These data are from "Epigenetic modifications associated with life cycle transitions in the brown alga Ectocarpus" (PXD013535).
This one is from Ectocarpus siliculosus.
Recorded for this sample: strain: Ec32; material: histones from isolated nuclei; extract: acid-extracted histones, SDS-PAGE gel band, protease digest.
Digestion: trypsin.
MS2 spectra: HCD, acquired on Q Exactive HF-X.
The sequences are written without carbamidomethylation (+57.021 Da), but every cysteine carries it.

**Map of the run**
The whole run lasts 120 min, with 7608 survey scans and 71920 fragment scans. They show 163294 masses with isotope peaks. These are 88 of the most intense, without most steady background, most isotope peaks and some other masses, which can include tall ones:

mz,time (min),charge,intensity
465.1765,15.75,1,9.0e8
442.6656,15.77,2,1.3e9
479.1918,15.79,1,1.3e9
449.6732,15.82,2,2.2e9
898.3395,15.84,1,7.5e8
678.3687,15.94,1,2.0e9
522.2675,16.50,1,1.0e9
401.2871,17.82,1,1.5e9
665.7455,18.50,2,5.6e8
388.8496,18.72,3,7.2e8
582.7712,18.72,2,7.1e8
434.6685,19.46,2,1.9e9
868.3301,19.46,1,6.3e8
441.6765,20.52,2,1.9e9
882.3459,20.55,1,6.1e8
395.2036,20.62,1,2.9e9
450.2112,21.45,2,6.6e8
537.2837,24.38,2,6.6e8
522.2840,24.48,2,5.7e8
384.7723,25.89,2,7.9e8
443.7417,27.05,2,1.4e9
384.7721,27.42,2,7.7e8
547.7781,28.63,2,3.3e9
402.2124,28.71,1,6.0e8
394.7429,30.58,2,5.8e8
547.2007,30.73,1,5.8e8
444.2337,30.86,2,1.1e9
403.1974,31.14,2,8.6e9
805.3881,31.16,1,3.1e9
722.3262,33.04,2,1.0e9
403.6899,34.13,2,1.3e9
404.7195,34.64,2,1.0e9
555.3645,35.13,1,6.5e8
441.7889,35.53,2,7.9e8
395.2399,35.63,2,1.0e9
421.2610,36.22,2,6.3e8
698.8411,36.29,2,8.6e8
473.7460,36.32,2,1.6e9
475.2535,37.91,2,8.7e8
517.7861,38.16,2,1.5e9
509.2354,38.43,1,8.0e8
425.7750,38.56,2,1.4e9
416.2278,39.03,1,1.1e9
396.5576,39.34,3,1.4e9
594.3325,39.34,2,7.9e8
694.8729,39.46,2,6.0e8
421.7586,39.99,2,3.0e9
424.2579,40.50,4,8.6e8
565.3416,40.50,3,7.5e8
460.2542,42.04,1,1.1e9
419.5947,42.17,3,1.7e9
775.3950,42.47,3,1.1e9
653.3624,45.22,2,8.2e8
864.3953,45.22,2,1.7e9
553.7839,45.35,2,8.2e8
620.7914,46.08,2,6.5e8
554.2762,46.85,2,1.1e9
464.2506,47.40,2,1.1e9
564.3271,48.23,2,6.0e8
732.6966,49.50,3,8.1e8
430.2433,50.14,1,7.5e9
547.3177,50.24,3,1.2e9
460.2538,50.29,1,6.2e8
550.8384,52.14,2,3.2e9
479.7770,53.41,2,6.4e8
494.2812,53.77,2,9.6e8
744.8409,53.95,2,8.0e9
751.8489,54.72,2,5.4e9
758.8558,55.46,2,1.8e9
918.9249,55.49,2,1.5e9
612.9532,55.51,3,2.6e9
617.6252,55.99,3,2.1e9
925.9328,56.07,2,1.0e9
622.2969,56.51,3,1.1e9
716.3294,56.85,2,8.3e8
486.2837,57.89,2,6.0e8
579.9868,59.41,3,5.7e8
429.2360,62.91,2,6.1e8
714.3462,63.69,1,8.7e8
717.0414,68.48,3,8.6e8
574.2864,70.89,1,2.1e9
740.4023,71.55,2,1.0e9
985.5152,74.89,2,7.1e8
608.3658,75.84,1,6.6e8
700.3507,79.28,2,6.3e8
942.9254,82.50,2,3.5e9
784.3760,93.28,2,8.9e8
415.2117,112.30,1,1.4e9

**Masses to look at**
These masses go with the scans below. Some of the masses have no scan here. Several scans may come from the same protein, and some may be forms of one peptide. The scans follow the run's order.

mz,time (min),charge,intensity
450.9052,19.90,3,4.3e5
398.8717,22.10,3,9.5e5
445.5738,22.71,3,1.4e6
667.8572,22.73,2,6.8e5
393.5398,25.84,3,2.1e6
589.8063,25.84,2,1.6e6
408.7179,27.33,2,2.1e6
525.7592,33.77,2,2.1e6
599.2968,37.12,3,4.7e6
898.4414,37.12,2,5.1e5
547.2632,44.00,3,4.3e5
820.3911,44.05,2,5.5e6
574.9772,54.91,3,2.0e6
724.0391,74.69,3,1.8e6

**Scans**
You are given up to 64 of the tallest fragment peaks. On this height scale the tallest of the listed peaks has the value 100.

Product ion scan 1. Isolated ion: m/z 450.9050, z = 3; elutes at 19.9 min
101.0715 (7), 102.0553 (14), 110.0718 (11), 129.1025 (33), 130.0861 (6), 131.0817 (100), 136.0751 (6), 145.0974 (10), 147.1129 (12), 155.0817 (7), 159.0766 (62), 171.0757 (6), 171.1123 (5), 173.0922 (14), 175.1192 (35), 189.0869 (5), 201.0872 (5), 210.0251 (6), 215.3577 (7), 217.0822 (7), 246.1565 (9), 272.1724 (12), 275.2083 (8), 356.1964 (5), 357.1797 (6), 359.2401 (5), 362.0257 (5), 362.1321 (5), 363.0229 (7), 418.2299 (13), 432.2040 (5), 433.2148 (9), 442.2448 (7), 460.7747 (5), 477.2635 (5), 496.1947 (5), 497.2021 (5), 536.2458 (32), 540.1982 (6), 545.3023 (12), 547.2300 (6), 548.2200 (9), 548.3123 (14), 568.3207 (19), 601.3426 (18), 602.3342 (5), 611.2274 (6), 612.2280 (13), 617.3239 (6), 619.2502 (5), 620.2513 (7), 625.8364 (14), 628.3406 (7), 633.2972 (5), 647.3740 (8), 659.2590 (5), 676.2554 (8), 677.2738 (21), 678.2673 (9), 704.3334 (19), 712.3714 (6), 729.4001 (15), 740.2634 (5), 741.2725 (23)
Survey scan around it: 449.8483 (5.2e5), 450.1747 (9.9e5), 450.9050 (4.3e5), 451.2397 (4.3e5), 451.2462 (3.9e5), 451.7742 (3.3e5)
Identified fragments:
y1 147.1129
y2 275.2083
y4 477.2635
y5 548.3123
y6 647.3740
b4 536.2458
b5 633.2972
b6 704.3334
y1-H2O 129.1025
y1-NH3 130.0861
Imm-Y 136.0751
Rank 1: RYTDPAVASDKK
Confidence in the match: very likely
Not ruled out: none

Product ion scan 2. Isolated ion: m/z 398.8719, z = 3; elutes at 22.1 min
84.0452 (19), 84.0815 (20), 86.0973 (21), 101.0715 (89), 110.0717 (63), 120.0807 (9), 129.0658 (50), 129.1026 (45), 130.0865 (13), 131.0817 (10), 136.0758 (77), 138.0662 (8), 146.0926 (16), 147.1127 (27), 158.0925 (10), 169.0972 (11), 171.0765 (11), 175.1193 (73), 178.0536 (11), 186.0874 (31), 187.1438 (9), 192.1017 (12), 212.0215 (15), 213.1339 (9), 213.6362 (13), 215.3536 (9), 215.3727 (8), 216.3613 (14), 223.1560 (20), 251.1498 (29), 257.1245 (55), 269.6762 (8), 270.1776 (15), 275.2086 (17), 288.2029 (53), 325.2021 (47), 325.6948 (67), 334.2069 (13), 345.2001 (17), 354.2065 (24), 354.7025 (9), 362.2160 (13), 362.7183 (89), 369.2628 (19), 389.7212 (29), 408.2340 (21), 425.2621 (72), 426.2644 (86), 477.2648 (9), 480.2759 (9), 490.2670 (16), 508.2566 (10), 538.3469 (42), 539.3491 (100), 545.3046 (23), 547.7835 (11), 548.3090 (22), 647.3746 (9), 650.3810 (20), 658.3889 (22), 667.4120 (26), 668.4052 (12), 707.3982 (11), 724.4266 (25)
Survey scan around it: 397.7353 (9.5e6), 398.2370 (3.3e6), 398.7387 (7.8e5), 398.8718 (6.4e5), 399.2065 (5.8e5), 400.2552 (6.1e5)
Against scan 1, this peptide measures about 156.10 Da lighter. Recurring here: that scan's y1, y2, y4, y5 and y6.
Identified fragments:
y1 147.1127
y2 275.2086
y4 477.2648
y5 548.3090
y6 647.3746
y8(2+) 408.2340
y1-H2O 129.1026
y1-NH3 130.0865
Imm-K-NH3 84.0815
Imm-Y 136.0758
Rank 1: YTDPAVASDKK
Confidence in the match: very likely
Not ruled out: none

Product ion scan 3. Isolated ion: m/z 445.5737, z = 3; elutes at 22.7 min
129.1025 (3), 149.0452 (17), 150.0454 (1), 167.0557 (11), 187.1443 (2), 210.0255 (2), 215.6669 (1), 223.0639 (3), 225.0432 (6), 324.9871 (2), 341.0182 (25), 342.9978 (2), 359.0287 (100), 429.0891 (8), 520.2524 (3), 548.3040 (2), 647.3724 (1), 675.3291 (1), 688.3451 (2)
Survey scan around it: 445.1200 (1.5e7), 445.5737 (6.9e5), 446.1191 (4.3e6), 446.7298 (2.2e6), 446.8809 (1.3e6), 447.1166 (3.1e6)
Identified fragments:
y5 548.3040
y6 647.3724
b4 520.2524
b6 688.3451
y1-H2O 129.1025
Rank 1: RFTDPAVASDKK
Confidence in the match: very likely
Not ruled out: none

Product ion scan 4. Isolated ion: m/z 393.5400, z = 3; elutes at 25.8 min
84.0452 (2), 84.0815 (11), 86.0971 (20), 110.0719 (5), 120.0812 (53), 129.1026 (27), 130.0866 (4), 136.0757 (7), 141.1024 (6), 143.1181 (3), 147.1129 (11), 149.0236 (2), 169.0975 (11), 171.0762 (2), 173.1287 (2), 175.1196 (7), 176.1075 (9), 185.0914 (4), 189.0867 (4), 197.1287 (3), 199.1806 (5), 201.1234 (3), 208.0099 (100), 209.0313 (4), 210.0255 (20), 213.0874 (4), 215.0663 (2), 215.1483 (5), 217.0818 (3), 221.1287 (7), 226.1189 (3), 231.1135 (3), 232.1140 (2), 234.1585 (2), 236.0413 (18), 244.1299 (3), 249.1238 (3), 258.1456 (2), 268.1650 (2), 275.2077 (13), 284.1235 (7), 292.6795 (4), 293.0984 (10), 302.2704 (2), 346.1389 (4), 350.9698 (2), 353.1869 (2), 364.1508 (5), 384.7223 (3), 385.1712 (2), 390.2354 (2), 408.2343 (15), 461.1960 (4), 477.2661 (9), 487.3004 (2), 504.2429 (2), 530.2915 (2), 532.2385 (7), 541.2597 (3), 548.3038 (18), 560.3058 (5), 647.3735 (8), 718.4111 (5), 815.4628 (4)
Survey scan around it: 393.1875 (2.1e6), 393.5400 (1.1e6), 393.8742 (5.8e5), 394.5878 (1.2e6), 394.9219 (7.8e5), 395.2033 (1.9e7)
Relative to scan 3, the neutral mass is about 156.10 Da lighter. Shared peaks include scan 3's y5 and y6. Shifted by that mass: that scan's b4 to 364.1508 (b3 here), b6 to 532.2385 (b5 here).
Identified fragments:
y1 147.1129
y2 275.2077
y3 390.2354
y4 477.2661
y5 548.3038
y6 647.3735
y7 718.4111
y8 815.4628
y8(2+) 408.2343
b2 249.1238
b3 364.1508
b5 532.2385
y1-H2O 129.1026
y1-NH3 130.0866
y5-H2O 530.2915
b2-H2O 231.1135
b3-H2O 346.1389
a2 221.1287
a5 504.2429
VAS internal 258.1456
PAV internal 268.1650
DPA internal 284.1235
TDPA internal 385.1712
PAVASD internal 541.2597
Imm-K-NH3 84.0815
Imm-F 120.0812
Rank 1: FTDPAVASDKK
Confidence in the match: near certain
Not ruled out: none

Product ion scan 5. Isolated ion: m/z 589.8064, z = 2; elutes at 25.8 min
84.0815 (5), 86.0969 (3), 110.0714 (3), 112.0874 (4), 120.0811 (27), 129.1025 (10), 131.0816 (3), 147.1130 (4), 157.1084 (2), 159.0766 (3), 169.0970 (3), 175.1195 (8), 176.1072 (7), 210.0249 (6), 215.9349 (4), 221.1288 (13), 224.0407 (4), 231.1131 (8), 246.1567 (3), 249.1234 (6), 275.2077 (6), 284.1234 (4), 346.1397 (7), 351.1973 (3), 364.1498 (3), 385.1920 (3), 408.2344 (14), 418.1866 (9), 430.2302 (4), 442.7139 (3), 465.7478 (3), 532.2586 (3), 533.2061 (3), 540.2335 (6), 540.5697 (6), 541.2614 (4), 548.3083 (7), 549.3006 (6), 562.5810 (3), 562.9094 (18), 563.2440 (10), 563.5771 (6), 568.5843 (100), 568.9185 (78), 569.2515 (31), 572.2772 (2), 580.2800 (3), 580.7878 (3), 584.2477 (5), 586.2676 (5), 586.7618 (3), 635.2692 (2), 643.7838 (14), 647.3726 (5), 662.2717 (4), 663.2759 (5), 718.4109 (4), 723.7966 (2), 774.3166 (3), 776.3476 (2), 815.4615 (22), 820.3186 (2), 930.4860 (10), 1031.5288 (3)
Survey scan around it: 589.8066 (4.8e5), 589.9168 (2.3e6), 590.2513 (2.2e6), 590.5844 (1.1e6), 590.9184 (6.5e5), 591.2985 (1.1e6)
The same neutral mass as scan 4, at another charge and at about the same time. Shared peaks include that scan's b3, y1, y2, y5, y6, y7, y8 and y8(2+).
Identified fragments:
y1 147.1130
y2 275.2077
y5 548.3083
y6 647.3726
y7 718.4109
y8 815.4615
y8(2+) 408.2344
y9 930.4860
y9(2+) 465.7478
y10 1031.5288
b2 249.1234
b3 364.1498
y1-H2O 129.1025
y7-NH3(2+) 351.1973
b2-H2O 231.1131
b3-H2O 346.1397
a2 221.1288
DPA internal 284.1234
PAVASD internal 541.2614
Imm-K-NH3 84.0815
Imm-F 120.0811
Rank 1: FTDPAVASDKK
Confidence in the match: near certain
Not ruled out: none

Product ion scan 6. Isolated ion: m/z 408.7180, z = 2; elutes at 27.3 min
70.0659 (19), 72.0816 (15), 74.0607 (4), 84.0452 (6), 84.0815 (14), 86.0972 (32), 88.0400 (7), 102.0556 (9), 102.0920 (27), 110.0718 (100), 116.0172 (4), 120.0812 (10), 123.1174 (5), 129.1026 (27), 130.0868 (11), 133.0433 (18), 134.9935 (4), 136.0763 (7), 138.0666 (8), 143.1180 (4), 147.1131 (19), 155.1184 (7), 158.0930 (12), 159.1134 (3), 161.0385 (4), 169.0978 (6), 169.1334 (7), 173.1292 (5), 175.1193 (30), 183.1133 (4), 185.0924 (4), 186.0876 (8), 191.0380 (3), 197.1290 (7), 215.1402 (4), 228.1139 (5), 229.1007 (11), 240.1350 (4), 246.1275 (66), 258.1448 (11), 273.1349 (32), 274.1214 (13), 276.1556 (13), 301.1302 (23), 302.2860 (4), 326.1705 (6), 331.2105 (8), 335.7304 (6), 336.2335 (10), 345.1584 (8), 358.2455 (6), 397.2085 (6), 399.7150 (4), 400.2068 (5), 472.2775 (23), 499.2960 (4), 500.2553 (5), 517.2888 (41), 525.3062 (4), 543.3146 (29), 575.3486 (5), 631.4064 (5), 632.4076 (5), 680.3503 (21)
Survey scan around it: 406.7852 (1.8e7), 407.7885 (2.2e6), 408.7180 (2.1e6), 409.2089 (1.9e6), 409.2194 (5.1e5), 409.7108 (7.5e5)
Identified fragments:
y1 147.1131
y2 276.1556
y4 472.2775
y5 543.3146
b2 274.1214
b3 345.1584
y1-H2O 129.1026
y1-NH3 130.0868
y2-H2O 258.1448
y5-H2O 525.3062
a1 133.0433
a2 246.1275
precursor-H2O(2+) 399.7150
precursor-NH3(2+) 400.2068
PVE internal 326.1705
APVE internal 397.2085
Imm-P 70.0659
Imm-V 72.0816
Imm-E-H2O 84.0452
Imm-K-NH3 84.0815
Imm-L/I 86.0972
Imm-E 102.0556
Rank 1: CLAPVEK
Confidence in the match: near certain
Not ruled out: none

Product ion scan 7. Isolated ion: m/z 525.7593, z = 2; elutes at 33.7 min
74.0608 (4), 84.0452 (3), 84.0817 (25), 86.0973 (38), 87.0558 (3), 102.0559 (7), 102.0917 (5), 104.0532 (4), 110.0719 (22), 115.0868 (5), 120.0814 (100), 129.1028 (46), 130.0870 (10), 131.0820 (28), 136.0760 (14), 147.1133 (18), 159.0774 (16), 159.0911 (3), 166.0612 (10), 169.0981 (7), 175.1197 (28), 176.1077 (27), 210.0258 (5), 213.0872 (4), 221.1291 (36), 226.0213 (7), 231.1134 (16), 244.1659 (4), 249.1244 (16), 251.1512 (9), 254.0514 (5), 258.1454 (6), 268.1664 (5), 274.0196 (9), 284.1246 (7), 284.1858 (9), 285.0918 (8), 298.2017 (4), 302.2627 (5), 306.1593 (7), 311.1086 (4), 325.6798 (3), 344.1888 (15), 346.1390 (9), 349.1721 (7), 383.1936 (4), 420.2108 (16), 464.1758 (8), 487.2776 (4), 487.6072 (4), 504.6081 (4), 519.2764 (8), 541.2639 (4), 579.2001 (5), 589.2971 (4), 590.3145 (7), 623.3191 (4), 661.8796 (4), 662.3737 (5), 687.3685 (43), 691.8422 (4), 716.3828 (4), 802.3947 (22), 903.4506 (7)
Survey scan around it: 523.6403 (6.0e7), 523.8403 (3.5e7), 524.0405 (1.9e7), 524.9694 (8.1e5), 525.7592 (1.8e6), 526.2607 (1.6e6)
Relative to scan 4, this peptide measures about 128.09 Da lighter. Shared peaks include scan 4's b2 and y1. Shifted by that mass: that scan's y4 to 349.1721 (y3 here), y5 to 420.2108 (y4 here), y6 to 519.2764 (y5 here), y7 to 590.3145 (y6 here), y8 to 687.3685 (y7 here).
Identified fragments:
y1 147.1133
y3 349.1721
y4 420.2108
y5 519.2764
y6 590.3145
y7 687.3685
y7(2+) 344.1888
y8 802.3947
y9 903.4506
b2 249.1244
y1-H2O 129.1028
y1-NH3 130.0870
b2-H2O 231.1134
b3-H2O 346.1390
a2 221.1291
AS-CO internal 131.0820
AS internal 159.0774
PA internal 169.0981
DP internal 213.0872
VAS internal 258.1454
PAV internal 268.1664
DPA internal 284.1246
DPAV internal 383.1936
PAVASD internal 541.2639
Imm-T 74.0608
Imm-K-NH3 84.0817
Imm-F 120.0814
Rank 1: FTDPAVASDK
Confidence in the match: near certain
Not ruled out: none

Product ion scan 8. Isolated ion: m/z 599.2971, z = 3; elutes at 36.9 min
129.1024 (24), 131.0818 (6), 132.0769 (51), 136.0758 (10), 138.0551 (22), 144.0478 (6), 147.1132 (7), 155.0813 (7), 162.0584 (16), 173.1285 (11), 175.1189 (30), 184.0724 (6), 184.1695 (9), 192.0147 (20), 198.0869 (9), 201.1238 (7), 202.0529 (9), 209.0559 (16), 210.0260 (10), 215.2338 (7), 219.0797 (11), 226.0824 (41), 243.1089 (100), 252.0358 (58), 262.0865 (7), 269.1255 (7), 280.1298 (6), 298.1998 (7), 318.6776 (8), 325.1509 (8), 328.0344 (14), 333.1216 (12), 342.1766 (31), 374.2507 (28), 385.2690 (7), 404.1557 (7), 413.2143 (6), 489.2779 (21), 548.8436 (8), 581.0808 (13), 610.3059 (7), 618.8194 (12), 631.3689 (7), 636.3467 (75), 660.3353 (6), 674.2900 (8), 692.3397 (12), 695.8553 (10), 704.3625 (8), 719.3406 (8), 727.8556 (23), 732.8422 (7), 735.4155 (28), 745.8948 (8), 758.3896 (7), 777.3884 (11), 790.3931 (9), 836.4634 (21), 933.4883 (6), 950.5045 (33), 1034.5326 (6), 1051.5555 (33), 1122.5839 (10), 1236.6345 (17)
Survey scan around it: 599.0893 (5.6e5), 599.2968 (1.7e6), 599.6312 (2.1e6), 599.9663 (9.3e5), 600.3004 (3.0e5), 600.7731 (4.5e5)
Identified fragments:
y1 175.1189
y3 374.2507
y4 489.2779
y5 636.3467
y5(2+) 318.6776
y6 735.4155
y7 836.4634
y8 950.5045
y9 1051.5555
y10 1122.5839
y11 1236.6345
y11(2+) 618.8194
y12(2+) 692.3397
y13(2+) 727.8556
y14(2+) 777.3884
b2 243.1089
b3 342.1766
b4 413.2143
b6 674.2900
y9-NH3 1034.5326
y11-NH3(2+) 610.3059
y12-CH4SO(2+) 660.3353
y13-CH4SO(2+) 695.8553
y13-NH3(2+) 719.3406
b2-NH3 226.0824
b3-NH3 325.1509
TV-CO internal 173.1285
TV internal 201.1238
AM[+15.9949] internal 219.0797
M[+15.9949]N internal 262.0865
AM[+15.9949]N internal 333.1216
Rank 1: NQVAM[+15.9949]NATNTVFDAKR
Confidence in the match: near certain
Not ruled out: none

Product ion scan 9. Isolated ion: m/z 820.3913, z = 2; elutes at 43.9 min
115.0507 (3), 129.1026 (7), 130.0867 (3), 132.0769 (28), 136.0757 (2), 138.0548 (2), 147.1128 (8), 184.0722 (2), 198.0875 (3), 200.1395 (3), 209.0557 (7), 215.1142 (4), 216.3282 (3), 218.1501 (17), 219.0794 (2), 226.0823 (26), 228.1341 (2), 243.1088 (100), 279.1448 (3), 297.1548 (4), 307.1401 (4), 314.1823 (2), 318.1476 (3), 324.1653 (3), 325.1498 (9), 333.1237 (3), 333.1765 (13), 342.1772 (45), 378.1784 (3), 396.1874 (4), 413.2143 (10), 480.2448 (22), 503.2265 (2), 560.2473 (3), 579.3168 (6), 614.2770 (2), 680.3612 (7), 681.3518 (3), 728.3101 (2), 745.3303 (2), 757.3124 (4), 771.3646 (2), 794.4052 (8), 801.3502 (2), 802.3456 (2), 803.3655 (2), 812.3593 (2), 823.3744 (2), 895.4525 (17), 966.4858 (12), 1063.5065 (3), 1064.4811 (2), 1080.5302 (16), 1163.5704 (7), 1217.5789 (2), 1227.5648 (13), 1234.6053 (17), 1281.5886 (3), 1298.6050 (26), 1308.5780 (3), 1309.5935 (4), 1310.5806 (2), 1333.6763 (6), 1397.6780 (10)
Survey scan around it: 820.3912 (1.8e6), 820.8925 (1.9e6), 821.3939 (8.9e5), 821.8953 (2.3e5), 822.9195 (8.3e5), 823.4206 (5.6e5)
Against scan 8, this peptide measures about 156.10 Da lighter. The peaks in common include scan 8's b2, b3 and b4. Shifted by that mass: scan 8's y3 to 218.1501 (y2 here), y4 to 333.1765 (y3 here), y5 to 480.2448 (y4 here), y6 to 579.3168 (y5 here), y7 to 680.3612 (y6 here).
Identified fragments:
y1 147.1128
y2 218.1501
y3 333.1765
y4 480.2448
y5 579.3168
y6 680.3612
y7 794.4052
y8 895.4525
y9 966.4858
y10 1080.5302
y11 1227.5648
y12 1298.6050
y13 1397.6780
b2 243.1088
b3 342.1772
b4 413.2143
b5 560.2473
b7 745.3303
y1-H2O 129.1026
y1-NH3 130.0867
y2-H2O 200.1395
y10-NH3 1063.5065
y11-CH4SO 1163.5704
y12-CH4SO 1234.6053
y12-NH3 1281.5886
y13-CH4SO 1333.6763
b2-NH3 226.0823
b3-H2O 324.1653
b3-NH3 325.1498
b4-NH3 396.1874
b7-NH3 728.3101
a2 215.1142
a3 314.1823
AM[+15.9949] internal 219.0794
QV internal 228.1341
VAM[+15.9949] internal 318.1476
AM[+15.9949]N internal 333.1237
Rank 1: NQVAM[+15.9949]NATNTVFDAK
Confidence in the match: near certain
Not ruled out: none

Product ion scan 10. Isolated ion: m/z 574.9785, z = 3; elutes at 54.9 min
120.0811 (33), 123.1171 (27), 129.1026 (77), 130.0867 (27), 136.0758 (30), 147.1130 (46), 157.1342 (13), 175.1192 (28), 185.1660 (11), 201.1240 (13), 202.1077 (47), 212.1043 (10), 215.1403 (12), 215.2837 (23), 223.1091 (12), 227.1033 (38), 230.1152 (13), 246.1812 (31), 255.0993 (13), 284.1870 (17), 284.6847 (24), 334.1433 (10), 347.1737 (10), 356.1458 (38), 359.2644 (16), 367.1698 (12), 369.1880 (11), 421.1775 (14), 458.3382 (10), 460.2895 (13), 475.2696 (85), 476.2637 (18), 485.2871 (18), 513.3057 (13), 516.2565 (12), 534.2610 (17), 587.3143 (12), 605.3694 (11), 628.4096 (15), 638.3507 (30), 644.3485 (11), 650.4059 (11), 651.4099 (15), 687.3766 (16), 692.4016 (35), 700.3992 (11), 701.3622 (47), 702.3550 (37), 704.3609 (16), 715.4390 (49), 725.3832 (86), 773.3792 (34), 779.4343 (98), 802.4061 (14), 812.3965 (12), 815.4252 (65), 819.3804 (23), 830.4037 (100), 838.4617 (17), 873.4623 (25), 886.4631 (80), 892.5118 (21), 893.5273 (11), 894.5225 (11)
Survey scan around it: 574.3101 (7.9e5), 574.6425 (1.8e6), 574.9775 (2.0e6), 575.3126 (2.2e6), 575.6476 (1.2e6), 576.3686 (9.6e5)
Identified fragments:
y1 147.1130
y2 246.1812
y3 359.2644
y4 458.3382
y5 605.3694
y6 692.4016
y7 779.4343
y8 892.5118
b4 475.2696
b6 701.3622
b7 830.4037
y1-H2O 129.1026
y1-NH3 130.0867
y7-CH4SO 715.4390
b2-H2O(2+) 120.0811
b7-H2O 812.3965
a7 802.4061
SM[+15.9949]V internal 334.1433
QFA internal 347.1737
PEE internal 356.1458
SSM[+15.9949]V internal 421.1775
Rank 1: KQFAPEEISSM[+15.9949]VLVK selected as M+1
Confidence in the match: near certain
Not ruled out: none

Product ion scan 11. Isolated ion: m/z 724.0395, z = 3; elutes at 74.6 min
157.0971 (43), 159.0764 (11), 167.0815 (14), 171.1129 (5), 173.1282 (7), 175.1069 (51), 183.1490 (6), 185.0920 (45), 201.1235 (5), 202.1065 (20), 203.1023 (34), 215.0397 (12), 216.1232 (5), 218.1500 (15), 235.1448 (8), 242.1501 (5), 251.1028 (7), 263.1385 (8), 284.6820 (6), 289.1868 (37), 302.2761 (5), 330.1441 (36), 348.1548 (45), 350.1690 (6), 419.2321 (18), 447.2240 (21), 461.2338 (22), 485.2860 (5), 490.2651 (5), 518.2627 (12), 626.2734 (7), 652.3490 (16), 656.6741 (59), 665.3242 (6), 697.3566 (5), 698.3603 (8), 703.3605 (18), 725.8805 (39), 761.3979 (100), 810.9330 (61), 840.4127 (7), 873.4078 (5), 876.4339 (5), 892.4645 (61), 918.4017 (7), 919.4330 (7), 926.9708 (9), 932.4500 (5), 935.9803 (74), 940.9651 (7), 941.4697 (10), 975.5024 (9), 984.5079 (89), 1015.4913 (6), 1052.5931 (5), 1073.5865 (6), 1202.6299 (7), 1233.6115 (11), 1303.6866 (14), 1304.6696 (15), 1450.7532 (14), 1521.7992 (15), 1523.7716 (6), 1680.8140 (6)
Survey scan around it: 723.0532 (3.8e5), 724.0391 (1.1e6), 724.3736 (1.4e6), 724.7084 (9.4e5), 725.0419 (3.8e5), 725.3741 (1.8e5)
Identified fragments:
y2 218.1500
y3 289.1868
y5 461.2338
y10 1073.5865
y11 1202.6299
y12 1303.6866
y12(2+) 652.3490
y13 1450.7532
y13(2+) 725.8805
y14 1521.7992
y14(2+) 761.3979
y15(2+) 810.9330
y16(2+) 892.4645
y17(2+) 935.9803
y18(2+) 984.5079
y18(3+) 656.6741
b2 203.1023
b17(2+) 941.4697
y2-NH3 201.1235
y17-H2O(2+) 926.9708
y18-H2O(2+) 975.5024
b2-H2O 185.0920
a2 175.1069
VA internal 171.1129
YV-CO internal 235.1448
SY internal 251.1028
YV internal 263.1385
PSY-H2O internal 330.1441
PSY internal 348.1548
SYV internal 350.1690
VAFT internal 419.2321
PSYV internal 447.2240
PSYVA internal 518.2627
PSYVAF internal 665.3242
Rank 1: TTPSYVAFTETERLIGDAAK
Confidence in the match: near certain
Not ruled out: none

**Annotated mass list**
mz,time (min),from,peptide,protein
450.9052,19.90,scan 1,RYTDPAVASDKK,a variant or close relative of HSP
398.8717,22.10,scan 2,YTDPAVASDKK,a variant or close relative of HSP
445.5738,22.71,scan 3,RFTDPAVASDKK,HSP
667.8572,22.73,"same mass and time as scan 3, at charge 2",RFTDPAVASDKK,HSP
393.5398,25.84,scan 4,FTDPAVASDKK,HSP
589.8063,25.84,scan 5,FTDPAVASDKK,HSP
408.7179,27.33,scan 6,CLAPVEK,a variant or close relative of HSP
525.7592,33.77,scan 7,FTDPAVASDK,HSP
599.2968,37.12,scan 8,NQVAM[+15.9949]NATNTVFDAKR,HSP
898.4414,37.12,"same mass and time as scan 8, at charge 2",NQVAM[+15.9949]NATNTVFDAKR,HSP
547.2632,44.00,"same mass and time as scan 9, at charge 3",NQVAM[+15.9949]NATNTVFDAK,HSP
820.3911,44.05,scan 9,NQVAM[+15.9949]NATNTVFDAK,HSP
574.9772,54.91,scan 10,KQFAPEEISSM[+15.9949]VLVK selected as M+1,HSP
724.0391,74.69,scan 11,TTPSYVAFTETERLIGDAAK,HSP

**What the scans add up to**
- Scans 1, 2, 3, 4, 5, 6, 7, 8, 9, 10 and 11: 10 peptides of Molecular chaperones HSP70/HSC70, HSP70 superfamily (HSP, D7FK90) or of its close relatives.